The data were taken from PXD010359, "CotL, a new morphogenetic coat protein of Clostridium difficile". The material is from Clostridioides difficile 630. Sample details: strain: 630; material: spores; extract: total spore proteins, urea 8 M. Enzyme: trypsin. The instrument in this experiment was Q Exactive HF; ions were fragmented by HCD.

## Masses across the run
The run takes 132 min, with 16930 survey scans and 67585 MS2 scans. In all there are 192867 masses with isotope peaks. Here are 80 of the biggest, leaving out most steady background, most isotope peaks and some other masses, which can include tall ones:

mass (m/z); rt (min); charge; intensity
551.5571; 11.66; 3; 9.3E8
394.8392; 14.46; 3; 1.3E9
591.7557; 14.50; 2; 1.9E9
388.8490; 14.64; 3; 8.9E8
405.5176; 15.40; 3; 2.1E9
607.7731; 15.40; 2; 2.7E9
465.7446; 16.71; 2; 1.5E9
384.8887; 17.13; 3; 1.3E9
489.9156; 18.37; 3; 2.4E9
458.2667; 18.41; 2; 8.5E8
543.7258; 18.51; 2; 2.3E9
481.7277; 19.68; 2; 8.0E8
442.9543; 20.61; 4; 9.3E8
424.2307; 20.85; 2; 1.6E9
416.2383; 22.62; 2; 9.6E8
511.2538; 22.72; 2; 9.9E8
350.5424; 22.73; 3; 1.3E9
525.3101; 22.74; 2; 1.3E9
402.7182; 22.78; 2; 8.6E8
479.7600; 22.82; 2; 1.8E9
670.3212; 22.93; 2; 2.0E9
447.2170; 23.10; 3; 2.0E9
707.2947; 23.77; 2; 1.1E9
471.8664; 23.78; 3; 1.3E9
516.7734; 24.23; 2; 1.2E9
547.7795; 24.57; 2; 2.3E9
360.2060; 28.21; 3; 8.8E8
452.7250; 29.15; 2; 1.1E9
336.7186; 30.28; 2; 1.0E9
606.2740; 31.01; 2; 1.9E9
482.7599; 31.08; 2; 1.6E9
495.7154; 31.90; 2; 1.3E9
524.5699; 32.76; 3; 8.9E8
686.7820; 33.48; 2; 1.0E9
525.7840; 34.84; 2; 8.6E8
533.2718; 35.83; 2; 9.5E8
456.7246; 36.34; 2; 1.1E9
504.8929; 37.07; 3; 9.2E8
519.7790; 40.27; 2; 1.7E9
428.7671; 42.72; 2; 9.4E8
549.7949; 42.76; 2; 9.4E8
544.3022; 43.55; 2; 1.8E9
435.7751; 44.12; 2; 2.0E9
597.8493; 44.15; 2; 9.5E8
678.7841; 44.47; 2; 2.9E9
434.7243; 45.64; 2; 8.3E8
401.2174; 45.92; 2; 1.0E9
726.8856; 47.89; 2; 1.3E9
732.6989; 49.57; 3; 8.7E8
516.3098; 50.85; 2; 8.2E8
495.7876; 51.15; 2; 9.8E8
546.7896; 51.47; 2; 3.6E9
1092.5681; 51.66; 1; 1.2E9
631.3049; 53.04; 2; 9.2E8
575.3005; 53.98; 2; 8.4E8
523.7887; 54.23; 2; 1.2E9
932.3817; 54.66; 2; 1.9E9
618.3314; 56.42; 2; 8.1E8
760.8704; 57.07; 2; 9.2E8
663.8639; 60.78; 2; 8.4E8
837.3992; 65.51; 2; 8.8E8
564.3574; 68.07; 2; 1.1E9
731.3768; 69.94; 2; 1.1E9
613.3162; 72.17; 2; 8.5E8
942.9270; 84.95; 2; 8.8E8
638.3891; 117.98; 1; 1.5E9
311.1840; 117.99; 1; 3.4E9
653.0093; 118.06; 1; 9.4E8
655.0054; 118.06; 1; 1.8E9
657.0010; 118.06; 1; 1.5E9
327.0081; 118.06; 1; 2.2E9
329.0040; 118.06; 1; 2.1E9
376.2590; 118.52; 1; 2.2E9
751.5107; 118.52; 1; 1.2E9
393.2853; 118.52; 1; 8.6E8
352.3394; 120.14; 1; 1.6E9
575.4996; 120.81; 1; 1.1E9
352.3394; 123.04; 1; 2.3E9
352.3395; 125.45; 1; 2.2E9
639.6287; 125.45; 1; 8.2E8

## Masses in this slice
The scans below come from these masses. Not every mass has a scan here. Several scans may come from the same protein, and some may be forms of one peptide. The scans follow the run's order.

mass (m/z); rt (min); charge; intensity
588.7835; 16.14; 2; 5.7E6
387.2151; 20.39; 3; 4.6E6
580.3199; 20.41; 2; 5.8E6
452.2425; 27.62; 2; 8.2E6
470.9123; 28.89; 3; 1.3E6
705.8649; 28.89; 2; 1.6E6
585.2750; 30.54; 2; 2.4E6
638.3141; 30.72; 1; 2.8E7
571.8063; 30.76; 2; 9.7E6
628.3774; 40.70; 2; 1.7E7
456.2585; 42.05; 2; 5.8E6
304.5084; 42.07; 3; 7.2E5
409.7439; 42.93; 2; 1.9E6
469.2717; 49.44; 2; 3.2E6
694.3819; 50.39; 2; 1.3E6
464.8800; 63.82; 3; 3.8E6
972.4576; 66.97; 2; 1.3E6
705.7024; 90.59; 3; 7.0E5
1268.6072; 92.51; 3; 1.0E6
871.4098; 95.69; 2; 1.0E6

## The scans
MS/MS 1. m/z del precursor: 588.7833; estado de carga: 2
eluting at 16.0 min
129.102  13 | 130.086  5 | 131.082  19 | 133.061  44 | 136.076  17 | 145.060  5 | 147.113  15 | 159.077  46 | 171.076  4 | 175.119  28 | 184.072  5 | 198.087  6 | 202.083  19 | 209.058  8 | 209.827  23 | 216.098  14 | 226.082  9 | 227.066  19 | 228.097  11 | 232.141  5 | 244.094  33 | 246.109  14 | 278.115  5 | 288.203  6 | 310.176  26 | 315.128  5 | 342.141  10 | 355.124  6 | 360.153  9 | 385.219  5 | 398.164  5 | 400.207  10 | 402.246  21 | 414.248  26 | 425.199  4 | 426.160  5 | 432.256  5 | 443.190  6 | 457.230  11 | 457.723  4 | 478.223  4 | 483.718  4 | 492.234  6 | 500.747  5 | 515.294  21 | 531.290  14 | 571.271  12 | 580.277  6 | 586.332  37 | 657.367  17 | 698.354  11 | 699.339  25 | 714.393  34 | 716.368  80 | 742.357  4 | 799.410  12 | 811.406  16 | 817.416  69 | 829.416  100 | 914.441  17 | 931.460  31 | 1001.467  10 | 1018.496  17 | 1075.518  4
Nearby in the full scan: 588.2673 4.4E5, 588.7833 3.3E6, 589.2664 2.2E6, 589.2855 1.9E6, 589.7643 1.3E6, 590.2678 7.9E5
Peak annotations:
175.119,y(1)
288.203,y(2)
402.246,y(3)
531.290,y(4)
716.368,y(6)
817.416,y(7)
931.460,y(8)
1018.496,y(9)
1075.518,y(10)
159.077,b(2)
246.109,b(3)
360.153,b(4)
385.219,y(3)-NH3
698.354,y(6)-H2O
699.339,y(6)-NH3
799.410,y(7)-H2O
400.207,y(7)-H2O^2+
914.441,y(8)-NH3
457.230,y(8)-H2O^2+
457.723,y(8)-NH3^2+
1001.467,y(9)-NH3
500.747,y(9)-H2O^2+
228.097,b(3)-H2O
342.141,b(4)-H2O
443.190,b(5)-H2O
131.082,a(2)
580.277,prec-NH3^2+
145.060,int. GS
184.072,int. SN-H2O
198.087,int. NT-H2O
202.083,int. SN
216.098,int. NT
226.082,int. EN-H2O
244.094,int. EN
315.128,int. QGE
Leading candidate: TGSNTQGENLR 99%
Source protein: Tellurium resistance protein (CD630_16520, Q186K8)

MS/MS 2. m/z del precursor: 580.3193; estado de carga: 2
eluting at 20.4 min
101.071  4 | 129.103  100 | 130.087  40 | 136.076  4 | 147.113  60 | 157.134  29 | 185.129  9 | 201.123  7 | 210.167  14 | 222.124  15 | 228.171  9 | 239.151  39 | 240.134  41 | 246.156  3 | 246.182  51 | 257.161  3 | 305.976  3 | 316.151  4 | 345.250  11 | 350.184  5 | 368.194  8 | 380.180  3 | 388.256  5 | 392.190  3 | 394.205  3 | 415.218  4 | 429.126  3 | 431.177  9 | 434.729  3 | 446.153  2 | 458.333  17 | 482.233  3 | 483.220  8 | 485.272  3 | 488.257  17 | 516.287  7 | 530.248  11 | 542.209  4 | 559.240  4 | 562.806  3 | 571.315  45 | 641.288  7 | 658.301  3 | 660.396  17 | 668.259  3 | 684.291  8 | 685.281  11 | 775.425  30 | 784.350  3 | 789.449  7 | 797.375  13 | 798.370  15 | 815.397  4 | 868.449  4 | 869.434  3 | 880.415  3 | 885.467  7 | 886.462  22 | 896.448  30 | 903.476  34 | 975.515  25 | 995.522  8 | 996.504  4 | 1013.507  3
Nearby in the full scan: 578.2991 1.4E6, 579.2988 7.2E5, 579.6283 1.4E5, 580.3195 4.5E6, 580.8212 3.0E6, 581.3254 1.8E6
Peak annotations:
147.113,y(1)
246.182,y(2)
345.250,y(3)
458.333,y(4)
660.396,y(6)
775.425,y(7)
903.476,y(8)
516.287,y(9)^2+
257.161,b(2)
815.397,b(7)
129.103,y(1)-H2O
130.087,y(1)-NH3
228.171,y(2)-H2O
885.467,y(8)-H2O
886.462,y(8)-NH3
239.151,b(2)-H2O
240.134,b(2)-NH3
368.194,b(3)-NH3
482.233,b(4)-H2O
483.220,b(4)-NH3
684.291,b(6)-H2O
685.281,b(6)-NH3
797.375,b(7)-H2O
798.370,b(7)-NH3
896.448,b(8)-H2O
995.522,b(9)-H2O
996.504,b(9)-NH3
101.071,a(1)
571.315,prec-H2O^2+
316.151,int. SDL
415.218,int. SDLV
431.177,int. DSDL
446.153,int. QDSD
Leading candidate: QKQDSDLVVK 99%
Source protein: Tellurium resistance protein (CD630_16520, Q186K8)

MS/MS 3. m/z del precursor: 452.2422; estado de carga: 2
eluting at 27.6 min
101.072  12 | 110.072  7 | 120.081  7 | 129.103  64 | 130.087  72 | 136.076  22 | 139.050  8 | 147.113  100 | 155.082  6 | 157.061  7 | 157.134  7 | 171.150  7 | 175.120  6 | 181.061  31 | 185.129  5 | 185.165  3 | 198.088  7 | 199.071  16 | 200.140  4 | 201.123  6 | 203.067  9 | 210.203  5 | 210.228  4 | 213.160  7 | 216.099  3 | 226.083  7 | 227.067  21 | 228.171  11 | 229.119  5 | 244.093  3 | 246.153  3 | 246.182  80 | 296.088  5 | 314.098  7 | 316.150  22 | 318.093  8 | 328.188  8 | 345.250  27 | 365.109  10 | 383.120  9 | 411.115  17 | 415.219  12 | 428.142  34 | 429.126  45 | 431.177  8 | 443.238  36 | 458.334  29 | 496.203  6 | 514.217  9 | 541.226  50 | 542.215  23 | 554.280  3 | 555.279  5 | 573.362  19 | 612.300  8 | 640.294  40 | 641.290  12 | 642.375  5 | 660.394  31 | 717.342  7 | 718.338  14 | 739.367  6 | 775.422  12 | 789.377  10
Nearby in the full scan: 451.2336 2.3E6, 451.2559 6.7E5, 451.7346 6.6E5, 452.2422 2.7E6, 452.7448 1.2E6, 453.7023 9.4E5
Relative to scan 2, this peptide measures about 256.15 Da lighter. The peaks in common include that scan's y(1), y(2), y(3), y(4), y(6) and y(7).
Peak annotations:
147.113,y(1)
246.182,y(2)
345.250,y(3)
458.334,y(4)
573.362,y(5)
660.394,y(6)
775.422,y(7)
244.093,b(2)
129.103,y(1)-H2O
130.087,y(1)-NH3
228.171,y(2)-H2O
226.083,b(2)-H2O
227.067,b(2)-NH3
314.098,b(3)-NH3
428.142,b(4)-H2O
429.126,b(4)-NH3
541.226,b(5)-H2O
542.215,b(5)-NH3
640.294,b(6)-H2O
739.367,b(7)-H2O
101.072,a(1)
216.099,a(2)
443.238,prec-H2O^2+
185.165,int. LV-CO
201.123,int. DL-CO
203.067,int. DS
213.160,int. LV
229.119,int. DL
316.150,int. SDL
318.093,int. DSD
328.188,int. DLV
415.219,int. SDLV
431.177,int. DSDL
Leading candidate: QDSDLVVK 99%
Source protein: Tellurium resistance protein (CD630_16520, Q186K8)

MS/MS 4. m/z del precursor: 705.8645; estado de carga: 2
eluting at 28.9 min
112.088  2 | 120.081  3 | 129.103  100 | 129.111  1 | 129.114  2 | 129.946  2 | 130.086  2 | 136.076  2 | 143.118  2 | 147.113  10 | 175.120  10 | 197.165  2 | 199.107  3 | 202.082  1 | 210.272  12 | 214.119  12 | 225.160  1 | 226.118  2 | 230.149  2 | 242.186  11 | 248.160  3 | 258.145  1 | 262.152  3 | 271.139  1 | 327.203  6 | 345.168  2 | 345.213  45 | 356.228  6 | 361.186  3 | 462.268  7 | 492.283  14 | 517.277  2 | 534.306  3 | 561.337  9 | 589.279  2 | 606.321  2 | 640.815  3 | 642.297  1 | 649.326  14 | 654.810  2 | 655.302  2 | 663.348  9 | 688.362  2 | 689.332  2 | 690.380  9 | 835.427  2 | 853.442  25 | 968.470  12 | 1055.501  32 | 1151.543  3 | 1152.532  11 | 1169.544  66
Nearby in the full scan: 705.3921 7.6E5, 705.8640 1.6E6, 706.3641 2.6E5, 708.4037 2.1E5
Peak annotations:
175.120,y(1)
262.152,y(2)
462.268,y(4)
561.337,y(5)
690.380,y(6)
853.442,y(7)
968.470,y(8)
1055.501,y(9)
1169.544,y(10)
649.326,y(11)^2+
242.186,b(2)
356.228,b(3)
835.427,y(7)-H2O
1151.543,y(10)-H2O
640.815,y(11)-NH3^2+
225.160,b(2)-NH3
202.082,int. NS
112.088,imm(R-NH3)
129.114,imm(R)
136.076,imm(Y)
Leading candidate: LKNSDYEVTVSR 99%
Source protein: Stage 0 sporulation protein A homolog (CD630_26010, Q182U2)

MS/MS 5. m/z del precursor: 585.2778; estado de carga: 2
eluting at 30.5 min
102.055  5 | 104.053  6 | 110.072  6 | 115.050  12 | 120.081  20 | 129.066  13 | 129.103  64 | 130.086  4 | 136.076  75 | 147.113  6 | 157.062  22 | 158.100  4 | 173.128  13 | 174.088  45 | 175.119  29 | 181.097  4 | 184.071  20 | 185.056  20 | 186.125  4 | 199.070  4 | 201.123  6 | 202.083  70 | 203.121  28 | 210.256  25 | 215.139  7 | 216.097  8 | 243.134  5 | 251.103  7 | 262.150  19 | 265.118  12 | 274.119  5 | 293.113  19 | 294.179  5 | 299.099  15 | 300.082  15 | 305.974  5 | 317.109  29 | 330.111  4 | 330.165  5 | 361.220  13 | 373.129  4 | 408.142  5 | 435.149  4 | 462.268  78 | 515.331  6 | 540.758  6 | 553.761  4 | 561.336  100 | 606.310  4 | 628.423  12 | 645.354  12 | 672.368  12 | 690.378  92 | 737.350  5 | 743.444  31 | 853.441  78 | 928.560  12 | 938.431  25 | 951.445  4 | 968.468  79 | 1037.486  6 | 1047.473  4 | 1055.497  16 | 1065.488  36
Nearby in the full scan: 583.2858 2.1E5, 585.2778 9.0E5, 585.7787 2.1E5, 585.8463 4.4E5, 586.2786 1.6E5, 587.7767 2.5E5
Relative to scan 4, the neutral mass is about 241.17 Da lighter. Recurring here: that scan's y(1), y(2), y(4), y(5), y(6), y(7), y(8) and y(9).
Peak annotations:
175.119,y(1)
262.150,y(2)
361.220,y(3)
462.268,y(4)
561.336,y(5)
690.378,y(6)
853.441,y(7)
968.468,y(8)
1055.497,y(9)
202.083,b(2)
317.109,b(3)
672.368,y(6)-H2O
951.445,y(8)-NH3
1037.486,y(9)-H2O
184.071,b(2)-H2O
185.056,b(2)-NH3
299.099,b(3)-H2O
300.082,b(3)-NH3
174.088,a(2)
173.128,int. VT-CO
201.123,int. VT
265.118,int. YE-CO
293.113,int. YE
330.165,int. EVT
408.142,int. DYE
102.055,imm(E)
136.076,imm(Y)
Leading candidate: NSDYEVTVSR 99%
Source protein: Stage 0 sporulation protein A homolog (CD630_26010, Q182U2)

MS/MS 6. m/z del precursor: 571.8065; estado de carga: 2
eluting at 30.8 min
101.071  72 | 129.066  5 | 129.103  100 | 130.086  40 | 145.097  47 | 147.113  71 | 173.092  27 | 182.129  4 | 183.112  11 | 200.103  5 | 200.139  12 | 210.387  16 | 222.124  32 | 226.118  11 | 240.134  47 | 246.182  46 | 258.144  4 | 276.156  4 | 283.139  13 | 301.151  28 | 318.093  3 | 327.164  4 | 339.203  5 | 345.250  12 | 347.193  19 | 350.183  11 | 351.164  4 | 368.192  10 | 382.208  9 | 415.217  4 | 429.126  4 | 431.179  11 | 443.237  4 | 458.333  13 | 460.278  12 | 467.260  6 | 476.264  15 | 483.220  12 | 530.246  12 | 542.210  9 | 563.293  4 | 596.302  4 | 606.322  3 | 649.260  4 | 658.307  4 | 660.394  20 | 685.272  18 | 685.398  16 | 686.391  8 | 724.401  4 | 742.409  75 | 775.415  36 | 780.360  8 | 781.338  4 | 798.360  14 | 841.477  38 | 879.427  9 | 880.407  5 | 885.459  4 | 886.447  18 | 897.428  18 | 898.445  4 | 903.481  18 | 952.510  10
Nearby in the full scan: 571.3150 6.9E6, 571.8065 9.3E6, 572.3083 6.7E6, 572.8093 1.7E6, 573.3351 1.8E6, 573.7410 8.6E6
Compared with scan 2, this peptide measures about 17.03 Da lighter. Recurring here: that scan's y(1), y(2), y(3), y(4), y(6), y(7) and y(8). Moved by the same mass: scan 2's b(2) to 240.134, b(7) to 798.360.
Peak annotations:
147.113,y(1)
246.182,y(2)
345.250,y(3)
458.333,y(4)
660.394,y(6)
775.415,y(7)
903.481,y(8)
240.134,b(2)
368.192,b(3)
483.220,b(4)
685.272,b(6)
798.360,b(7)
897.428,b(8)
129.103,y(1)-H2O
130.086,y(1)-NH3
885.459,y(8)-H2O
886.447,y(8)-NH3
443.237,y(8)-H2O^2+
222.124,b(2)-H2O
350.183,b(3)-H2O
351.164,b(3)-NH3
780.360,b(7)-H2O
781.338,b(7)-NH3
879.427,b(8)-H2O
880.407,b(8)-NH3
563.293,prec-NH3^2+
318.093,int. DSD
415.217,int. SDLV
431.179,int. DSDL
101.071,imm(Q)
Leading candidate: [-17.0265]-QKQDSDLVVK 99%
Source protein: Tellurium resistance protein (CD630_16520, Q186K8)

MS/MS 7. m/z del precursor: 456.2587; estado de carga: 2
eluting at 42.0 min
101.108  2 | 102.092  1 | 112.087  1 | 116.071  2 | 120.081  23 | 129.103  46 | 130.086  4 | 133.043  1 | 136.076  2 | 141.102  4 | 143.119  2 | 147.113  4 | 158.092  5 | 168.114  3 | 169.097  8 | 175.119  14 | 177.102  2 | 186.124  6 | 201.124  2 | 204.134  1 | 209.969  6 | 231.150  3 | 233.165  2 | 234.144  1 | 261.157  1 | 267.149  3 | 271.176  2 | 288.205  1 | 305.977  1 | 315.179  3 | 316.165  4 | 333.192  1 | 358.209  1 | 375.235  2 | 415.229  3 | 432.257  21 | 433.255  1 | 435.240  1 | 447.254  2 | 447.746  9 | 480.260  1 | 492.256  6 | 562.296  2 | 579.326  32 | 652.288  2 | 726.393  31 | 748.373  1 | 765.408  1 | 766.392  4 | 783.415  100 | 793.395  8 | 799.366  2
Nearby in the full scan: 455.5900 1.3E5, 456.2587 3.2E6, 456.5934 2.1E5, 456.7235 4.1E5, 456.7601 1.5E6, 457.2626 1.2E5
Peak annotations:
175.119,y(1)
288.205,y(2)
375.235,y(3)
432.257,y(4)
579.326,y(5)
726.393,y(6)
783.415,y(7)
186.124,b(2)
333.192,b(3)
480.260,b(4)
158.092,y(1)-NH3
271.176,y(2)-NH3
358.209,y(3)-NH3
415.229,y(4)-NH3
562.296,y(5)-NH3
765.408,y(7)-H2O
766.392,y(7)-NH3
168.114,b(2)-H2O
169.097,b(2)-NH3
315.179,b(3)-H2O
316.165,b(3)-NH3
101.108,a(1)
447.254,prec-H2O^2+
447.746,prec-NH3^2+
201.124,int. SL
112.087,imm(R-NH3)
120.081,imm(F)
Leading candidate: KGFFGSLR 99%
Source protein: Tellurium resistance protein (CD630_16520, Q186K8)

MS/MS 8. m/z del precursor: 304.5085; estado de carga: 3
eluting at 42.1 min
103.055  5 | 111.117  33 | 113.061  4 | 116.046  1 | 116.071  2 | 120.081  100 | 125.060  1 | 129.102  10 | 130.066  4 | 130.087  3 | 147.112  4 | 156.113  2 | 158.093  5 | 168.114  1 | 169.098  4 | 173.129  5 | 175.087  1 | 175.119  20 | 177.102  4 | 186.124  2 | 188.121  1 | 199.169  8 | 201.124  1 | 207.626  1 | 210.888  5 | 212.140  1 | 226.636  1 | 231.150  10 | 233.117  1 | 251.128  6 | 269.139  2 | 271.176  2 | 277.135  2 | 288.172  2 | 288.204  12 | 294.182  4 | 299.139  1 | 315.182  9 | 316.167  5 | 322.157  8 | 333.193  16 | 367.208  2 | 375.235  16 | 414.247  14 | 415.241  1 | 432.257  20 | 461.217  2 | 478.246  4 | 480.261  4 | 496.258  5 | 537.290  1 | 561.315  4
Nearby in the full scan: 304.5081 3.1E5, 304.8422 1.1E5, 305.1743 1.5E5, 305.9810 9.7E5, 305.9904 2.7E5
Same neutral mass as scan 7, in a different charge state and at about the same time. The peaks in common include scan 7's b(2), b(3), b(4), y(1), y(2), y(3) and y(4).
Peak annotations:
175.119,y(1)
288.204,y(2)
375.235,y(3)
188.121,y(3)^2+
432.257,y(4)
186.124,b(2)
333.193,b(3)
480.261,b(4)
158.093,y(1)-NH3
271.176,y(2)-NH3
414.247,y(4)-H2O
207.626,y(4)-H2O^2+
561.315,y(5)-H2O
168.114,b(2)-H2O
169.098,b(2)-NH3
315.182,b(3)-H2O
316.167,b(3)-NH3
173.129,int. SL-CO
201.124,int. SL
120.081,imm(F)
Leading candidate: KGFFGSLR 99%
Source protein: Tellurium resistance protein (CD630_16520, Q186K8)

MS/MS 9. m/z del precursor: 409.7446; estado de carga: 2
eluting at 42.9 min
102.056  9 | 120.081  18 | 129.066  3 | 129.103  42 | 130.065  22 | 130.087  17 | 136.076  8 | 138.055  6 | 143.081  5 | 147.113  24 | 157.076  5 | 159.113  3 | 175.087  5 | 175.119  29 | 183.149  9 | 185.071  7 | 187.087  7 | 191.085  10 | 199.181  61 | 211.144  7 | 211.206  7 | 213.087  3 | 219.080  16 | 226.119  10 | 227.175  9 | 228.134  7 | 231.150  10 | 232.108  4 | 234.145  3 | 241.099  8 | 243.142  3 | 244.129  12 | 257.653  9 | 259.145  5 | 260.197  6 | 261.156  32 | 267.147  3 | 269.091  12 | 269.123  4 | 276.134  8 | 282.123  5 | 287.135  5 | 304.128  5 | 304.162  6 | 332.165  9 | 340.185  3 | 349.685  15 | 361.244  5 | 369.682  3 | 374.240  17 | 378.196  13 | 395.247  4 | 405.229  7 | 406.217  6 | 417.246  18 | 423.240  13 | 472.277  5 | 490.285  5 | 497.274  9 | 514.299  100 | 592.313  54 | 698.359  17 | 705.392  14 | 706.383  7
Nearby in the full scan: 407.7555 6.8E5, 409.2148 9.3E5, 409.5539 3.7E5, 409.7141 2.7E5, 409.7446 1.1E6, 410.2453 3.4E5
Peak annotations:
147.113,y(1)
261.156,y(2)
374.240,y(3)
592.313,y(5)
705.392,y(6)
227.175,b(2)
129.103,y(1)-H2O
130.087,y(1)-NH3
244.129,y(2)-NH3
199.181,a(2)
332.165,int. ISM
Leading candidate: IISMLNK 85%
Source protein: Stage 0 sporulation protein A homolog (CD630_26010, Q182U2)

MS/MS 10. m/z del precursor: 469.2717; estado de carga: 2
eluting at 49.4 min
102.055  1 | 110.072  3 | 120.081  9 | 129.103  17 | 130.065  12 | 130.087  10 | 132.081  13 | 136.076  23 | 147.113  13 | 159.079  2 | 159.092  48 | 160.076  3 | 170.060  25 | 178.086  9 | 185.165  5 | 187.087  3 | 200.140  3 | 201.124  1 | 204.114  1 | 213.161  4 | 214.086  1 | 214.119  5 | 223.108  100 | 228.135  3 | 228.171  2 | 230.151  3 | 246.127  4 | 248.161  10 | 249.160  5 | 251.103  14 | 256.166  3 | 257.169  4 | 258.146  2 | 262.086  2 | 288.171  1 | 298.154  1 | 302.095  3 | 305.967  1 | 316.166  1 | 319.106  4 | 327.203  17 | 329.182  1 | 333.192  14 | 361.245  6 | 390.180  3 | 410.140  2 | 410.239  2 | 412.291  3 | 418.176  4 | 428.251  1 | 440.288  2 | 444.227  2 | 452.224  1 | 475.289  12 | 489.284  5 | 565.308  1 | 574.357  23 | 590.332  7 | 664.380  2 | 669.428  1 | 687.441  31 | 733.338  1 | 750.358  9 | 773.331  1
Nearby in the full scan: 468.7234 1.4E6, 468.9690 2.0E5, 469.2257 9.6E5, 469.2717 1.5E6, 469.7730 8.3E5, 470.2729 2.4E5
Peak annotations:
147.113,y(1)
248.161,y(2)
361.245,y(3)
475.289,y(4)
574.357,y(5)
687.441,y(6)
251.103,b(2)
129.103,y(1)-H2O
130.087,y(1)-NH3
230.151,y(2)-H2O
669.428,y(6)-H2O
223.108,a(2)
185.165,int. IV-CO
200.140,int. NL-CO
213.161,int. IV
214.119,int. VN
228.135,int. NL
327.203,int. IVN
329.182,int. NLT
428.251,int. VNLT
440.288,int. IVNL
136.076,imm(Y)
Leading candidate: SYIVNLTK 99%
Source protein: Stage 0 sporulation protein A homolog (CD630_26010, Q182U2)

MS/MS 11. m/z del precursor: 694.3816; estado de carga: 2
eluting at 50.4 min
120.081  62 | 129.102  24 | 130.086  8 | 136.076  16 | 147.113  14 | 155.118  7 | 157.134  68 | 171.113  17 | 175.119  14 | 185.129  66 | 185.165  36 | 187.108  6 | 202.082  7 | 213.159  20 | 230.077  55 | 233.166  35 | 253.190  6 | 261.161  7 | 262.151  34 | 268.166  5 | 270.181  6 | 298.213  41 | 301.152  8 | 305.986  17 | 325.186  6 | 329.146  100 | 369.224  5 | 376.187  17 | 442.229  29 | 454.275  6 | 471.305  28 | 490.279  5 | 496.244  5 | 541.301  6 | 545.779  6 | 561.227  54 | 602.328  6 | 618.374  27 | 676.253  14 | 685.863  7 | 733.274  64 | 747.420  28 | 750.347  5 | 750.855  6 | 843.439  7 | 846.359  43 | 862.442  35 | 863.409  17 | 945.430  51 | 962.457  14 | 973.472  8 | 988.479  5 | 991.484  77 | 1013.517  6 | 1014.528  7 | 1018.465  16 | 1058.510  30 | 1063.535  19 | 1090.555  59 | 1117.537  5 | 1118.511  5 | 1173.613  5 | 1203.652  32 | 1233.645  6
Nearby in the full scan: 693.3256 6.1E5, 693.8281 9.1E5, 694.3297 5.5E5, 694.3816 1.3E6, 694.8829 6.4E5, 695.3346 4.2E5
Peak annotations:
147.113,y(1)
471.305,y(4)
618.374,y(5)
747.420,y(6)
862.442,y(7)
991.484,y(8)
496.244,y(8)^2+
1090.555,y(9)
545.779,y(9)^2+
1203.652,y(10)
602.328,y(10)^2+
185.129,b(2)
298.213,b(3)
1014.528,b(9)
129.102,y(1)-H2O
130.086,y(1)-NH3
454.275,y(4)-NH3
973.472,y(8)-H2O
157.134,a(2)
685.863,prec-NH3^2+
185.165,int. IV-CO
213.159,int. IV
120.081,imm(F)
Leading candidate: AIIVEDEFPARK 99%
Source protein: Stage 0 sporulation protein A homolog (CD630_26010, Q182U2)

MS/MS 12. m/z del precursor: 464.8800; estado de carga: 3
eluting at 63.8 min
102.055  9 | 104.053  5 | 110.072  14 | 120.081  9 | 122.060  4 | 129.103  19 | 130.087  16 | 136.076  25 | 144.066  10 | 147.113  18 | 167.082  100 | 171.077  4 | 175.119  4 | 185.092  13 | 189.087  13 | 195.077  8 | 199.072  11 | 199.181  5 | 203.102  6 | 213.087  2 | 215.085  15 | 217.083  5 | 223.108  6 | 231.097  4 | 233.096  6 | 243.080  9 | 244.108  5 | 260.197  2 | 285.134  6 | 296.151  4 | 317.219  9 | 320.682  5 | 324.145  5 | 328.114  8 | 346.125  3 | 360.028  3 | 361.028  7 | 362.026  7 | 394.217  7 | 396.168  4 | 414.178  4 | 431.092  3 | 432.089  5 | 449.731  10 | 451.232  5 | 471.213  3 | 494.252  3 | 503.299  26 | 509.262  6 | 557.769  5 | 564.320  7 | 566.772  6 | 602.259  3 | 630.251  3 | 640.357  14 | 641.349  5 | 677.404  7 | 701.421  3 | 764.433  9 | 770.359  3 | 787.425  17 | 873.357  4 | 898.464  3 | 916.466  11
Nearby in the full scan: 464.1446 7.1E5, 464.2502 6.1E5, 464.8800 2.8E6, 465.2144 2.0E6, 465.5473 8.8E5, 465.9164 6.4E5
Peak annotations:
147.113,y(1)
260.197,y(2)
317.219,y(3)
503.299,y(4)
640.357,y(5)
320.682,y(5)^2+
787.425,y(6)
394.217,y(6)^2+
916.466,y(7)
509.262,y(8)^2+
566.772,y(9)^2+
129.103,y(1)-H2O
130.087,y(1)-NH3
898.464,y(7)-H2O
449.731,y(7)-H2O^2+
557.769,y(9)-H2O^2+
243.080,b(2)-H2O
102.055,a(1)
233.096,a(2)
328.114,int. DTE-H2O
346.125,int. DTE
396.168,int. EFH-H2O
414.178,int. EFH
471.213,int. FHW
494.252,int. HWGL
104.053,imm(M)
110.072,imm(H)
120.081,imm(F)
Leading candidate: EMDTEFHWGLK 99%
Source protein: Tellurium resistance protein (CD630_16520, Q186K8)

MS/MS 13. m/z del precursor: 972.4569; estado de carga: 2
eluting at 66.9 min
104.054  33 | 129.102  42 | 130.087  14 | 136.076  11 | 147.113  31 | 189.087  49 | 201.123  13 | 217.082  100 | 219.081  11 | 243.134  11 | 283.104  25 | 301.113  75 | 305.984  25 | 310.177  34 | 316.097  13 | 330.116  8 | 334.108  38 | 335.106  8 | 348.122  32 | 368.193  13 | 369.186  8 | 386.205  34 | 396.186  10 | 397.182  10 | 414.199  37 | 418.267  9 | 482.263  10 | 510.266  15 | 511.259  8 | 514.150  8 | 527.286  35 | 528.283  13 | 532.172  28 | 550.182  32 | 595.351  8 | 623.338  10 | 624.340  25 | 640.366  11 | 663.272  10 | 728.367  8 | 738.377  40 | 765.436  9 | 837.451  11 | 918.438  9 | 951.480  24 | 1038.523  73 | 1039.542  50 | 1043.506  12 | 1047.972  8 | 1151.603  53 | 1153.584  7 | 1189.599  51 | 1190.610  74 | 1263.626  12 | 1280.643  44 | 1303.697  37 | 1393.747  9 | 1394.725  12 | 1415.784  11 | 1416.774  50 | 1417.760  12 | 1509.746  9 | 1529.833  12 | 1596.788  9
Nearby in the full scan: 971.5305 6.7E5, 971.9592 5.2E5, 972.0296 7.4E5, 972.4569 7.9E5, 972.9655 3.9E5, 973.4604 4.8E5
Peak annotations:
147.113,y(1)
310.177,y(2)
624.340,y(5)
738.377,y(6)
837.451,y(7)
951.480,y(8)
1038.523,y(9)
1151.603,y(10)
1280.643,y(11)
1393.747,y(12)
217.082,b(2)
348.122,b(3)
550.182,b(5)
663.272,b(6)
129.102,y(1)-H2O
130.087,y(1)-NH3
511.259,y(9)-NH3^2+
1263.626,y(11)-NH3
330.116,b(3)-H2O
532.172,b(5)-H2O
189.087,a(2)
201.123,int. LS
219.081,int. MS
243.134,int. IE
316.097,int. MSD-H2O
334.108,int. MSD
104.054,imm(M)
136.076,imm(Y)
Leading candidate: SEMSDIELSNVNSNLYK as its M+1 isotope 99%
Source protein: Stage 0 sporulation protein A homolog (CD630_26010, Q182U2)

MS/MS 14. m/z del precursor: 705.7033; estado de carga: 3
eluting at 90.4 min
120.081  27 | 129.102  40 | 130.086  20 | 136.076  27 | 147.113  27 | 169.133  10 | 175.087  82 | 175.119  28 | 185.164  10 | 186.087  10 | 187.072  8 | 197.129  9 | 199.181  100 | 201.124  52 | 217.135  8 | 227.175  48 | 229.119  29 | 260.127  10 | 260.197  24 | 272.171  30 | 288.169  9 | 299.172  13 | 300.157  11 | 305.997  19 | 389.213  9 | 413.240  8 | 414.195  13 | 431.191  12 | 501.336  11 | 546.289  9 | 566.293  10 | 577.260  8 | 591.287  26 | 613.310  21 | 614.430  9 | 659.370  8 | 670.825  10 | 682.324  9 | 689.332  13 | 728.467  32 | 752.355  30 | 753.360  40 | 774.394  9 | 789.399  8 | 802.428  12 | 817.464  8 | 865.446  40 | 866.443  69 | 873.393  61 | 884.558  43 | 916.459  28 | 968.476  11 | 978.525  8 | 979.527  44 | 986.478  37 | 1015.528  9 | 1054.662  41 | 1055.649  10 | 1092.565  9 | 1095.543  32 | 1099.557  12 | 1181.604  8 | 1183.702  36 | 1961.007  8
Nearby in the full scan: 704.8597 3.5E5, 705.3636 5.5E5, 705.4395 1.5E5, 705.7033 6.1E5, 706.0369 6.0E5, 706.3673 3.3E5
Peak annotations:
147.113,y(1)
389.213,y(3)
689.332,y(5)
802.428,y(6)
916.459,y(7)
1015.528,y(8)
873.393,b(8)
986.478,b(9)
1099.557,b(10)
129.102,y(1)-H2O
130.086,y(1)-NH3
968.476,b(9)-H2O
1181.604,b(11)-NH3
Leading candidate: KENSDLGEILVNLNWNQK as its M+1 isotope 90%
Source protein: Tellurium resistance protein (CD630_16520, Q186K8)

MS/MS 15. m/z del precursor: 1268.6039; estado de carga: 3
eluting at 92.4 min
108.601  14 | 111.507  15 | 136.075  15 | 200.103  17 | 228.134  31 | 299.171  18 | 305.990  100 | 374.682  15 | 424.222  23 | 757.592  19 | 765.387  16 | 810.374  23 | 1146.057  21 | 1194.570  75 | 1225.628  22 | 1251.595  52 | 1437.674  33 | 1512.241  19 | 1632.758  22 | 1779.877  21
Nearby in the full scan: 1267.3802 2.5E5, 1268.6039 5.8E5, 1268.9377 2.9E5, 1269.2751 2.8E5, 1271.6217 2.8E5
Peak annotations:
810.374,y(15)^2+
1146.057,y(21)^2+
1194.570,y(22)^2+
1251.595,y(23)^2+
1437.674,y(27)^2+
1632.758,y(31)^2+
228.134,b(3)
765.387,b(9)-H2O
200.103,int. QA
299.171,int. AVQ
Leading candidate: GAVQALGN[+0.9840]AFGSLDNPPFAQLDGDDRTGSNTQGENLR 35%; else GAVQALGNAFGSLDNPPFAQLDGDDRTGSNTQGENLR as its M+1 isotope 25%
Either deamidation, or the instrument picked a heavier isotope.
Source protein: Tellurium resistance protein (CD630_16520, Q186K8), if the peptide is right

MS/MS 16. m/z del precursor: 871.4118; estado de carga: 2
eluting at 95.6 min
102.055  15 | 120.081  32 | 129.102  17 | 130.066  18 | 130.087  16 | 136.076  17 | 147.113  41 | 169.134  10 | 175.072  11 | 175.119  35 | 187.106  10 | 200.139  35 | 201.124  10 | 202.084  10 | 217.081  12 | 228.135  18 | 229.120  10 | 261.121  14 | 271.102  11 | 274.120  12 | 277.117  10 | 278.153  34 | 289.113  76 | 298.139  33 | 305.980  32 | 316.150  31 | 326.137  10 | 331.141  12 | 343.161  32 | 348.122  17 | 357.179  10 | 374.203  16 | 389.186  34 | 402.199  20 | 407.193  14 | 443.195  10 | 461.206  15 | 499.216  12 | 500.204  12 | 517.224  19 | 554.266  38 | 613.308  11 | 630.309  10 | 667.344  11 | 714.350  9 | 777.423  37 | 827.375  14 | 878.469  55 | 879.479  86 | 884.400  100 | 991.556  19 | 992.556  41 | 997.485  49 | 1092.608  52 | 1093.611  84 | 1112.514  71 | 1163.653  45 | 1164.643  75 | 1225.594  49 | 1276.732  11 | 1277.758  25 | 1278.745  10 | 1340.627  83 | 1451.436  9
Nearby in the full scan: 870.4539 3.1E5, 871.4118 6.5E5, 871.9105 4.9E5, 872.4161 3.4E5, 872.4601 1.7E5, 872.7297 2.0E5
Peak annotations:
147.113,y(1)
278.153,y(2)
407.193,y(3)
554.266,y(4)
667.344,y(5)
827.375,y(6)
884.400,y(7)
997.485,y(8)
1112.514,y(9)
1225.594,y(10)
613.308,y(10)^2+
1340.627,y(11)
175.072,b(2)
289.113,b(3)
402.199,b(4)
517.224,b(5)
630.309,b(6)
129.102,y(1)-H2O
130.087,y(1)-NH3
389.186,y(3)-H2O
271.102,b(3)-H2O
499.216,b(5)-H2O
500.204,b(5)-NH3
261.121,a(3)
374.203,a(4)
200.139,int. NI-CO
201.124,int. ID-CO
202.084,int. SN
228.135,int. NI
229.120,int. ID
274.120,int. C[+57.0215]L
277.117,int. FE
331.141,int. LGC[+57.0215]
343.161,int. NID
102.055,imm(E)
120.081,imm(F)
Leading candidate: SSNIDLDLGC[+57.0215]LFEMK 99%
Source protein: Tellurium resistance protein (CD630_16520, Q186K8)

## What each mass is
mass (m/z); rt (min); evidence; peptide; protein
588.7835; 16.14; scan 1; TGSNTQGENLR; Tellurium resistance protein (Q186K8)
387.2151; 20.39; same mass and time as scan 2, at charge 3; QKQDSDLVVK; Tellurium resistance protein (Q186K8)
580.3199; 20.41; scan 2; QKQDSDLVVK; Tellurium resistance protein (Q186K8)
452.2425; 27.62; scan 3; QDSDLVVK; Tellurium resistance protein (Q186K8)
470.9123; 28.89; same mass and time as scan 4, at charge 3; LKNSDYEVTVSR; Stage 0 sporulation protein A homolog (Q182U2)
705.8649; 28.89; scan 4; LKNSDYEVTVSR; Stage 0 sporulation protein A homolog (Q182U2)
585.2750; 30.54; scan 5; NSDYEVTVSR; Stage 0 sporulation protein A homolog (Q182U2)
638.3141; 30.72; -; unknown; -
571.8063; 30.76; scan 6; [-17.0265]-QKQDSDLVVK; Tellurium resistance protein (Q186K8)
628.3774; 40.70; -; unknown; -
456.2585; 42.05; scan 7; KGFFGSLR; Tellurium resistance protein (Q186K8)
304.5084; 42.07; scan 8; KGFFGSLR; Tellurium resistance protein (Q186K8)
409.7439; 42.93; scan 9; IISMLNK; Stage 0 sporulation protein A homolog (Q182U2)
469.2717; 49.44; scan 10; SYIVNLTK; Stage 0 sporulation protein A homolog (Q182U2)
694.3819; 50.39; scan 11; AIIVEDEFPARK; Stage 0 sporulation protein A homolog (Q182U2)
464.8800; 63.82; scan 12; EMDTEFHWGLK; Tellurium resistance protein (Q186K8)
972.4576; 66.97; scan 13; SEMSDIELSNVNSNLYK as its M+1 isotope; Stage 0 sporulation protein A homolog (Q182U2)
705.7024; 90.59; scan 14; KENSDLGEILVNLNWNQK as its M+1 isotope; Tellurium resistance protein (Q186K8)
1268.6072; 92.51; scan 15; GAVQALGN[+0.9840]AFGSLDNPPFAQLDGDDRTGSNTQGENLR (only a guess); Tellurium resistance protein (Q186K8), if the peptide is right
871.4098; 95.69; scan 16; SSNIDLDLGC[+57.0215]LFEMK; Tellurium resistance protein (Q186K8)

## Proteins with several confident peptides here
- Scans 1, 2, 3, 6, 7, 8, 12, 14 and 16: 7 peptides of Tellurium resistance protein (CD630_16520, Q186K8). These scans cover residues 16-33, 37-59, 90-100, 136-145 and 183-193 of its 199 residues. Scan 15 may belong here too.
- Scans 4, 5, 9, 10, 11 and 13: 6 peptides of Stage 0 sporulation protein A homolog (CD630_26010, Q182U2). These scans cover residues 3-14, 108-114, 118-134, 210-217 and 233-244 of its 256 residues.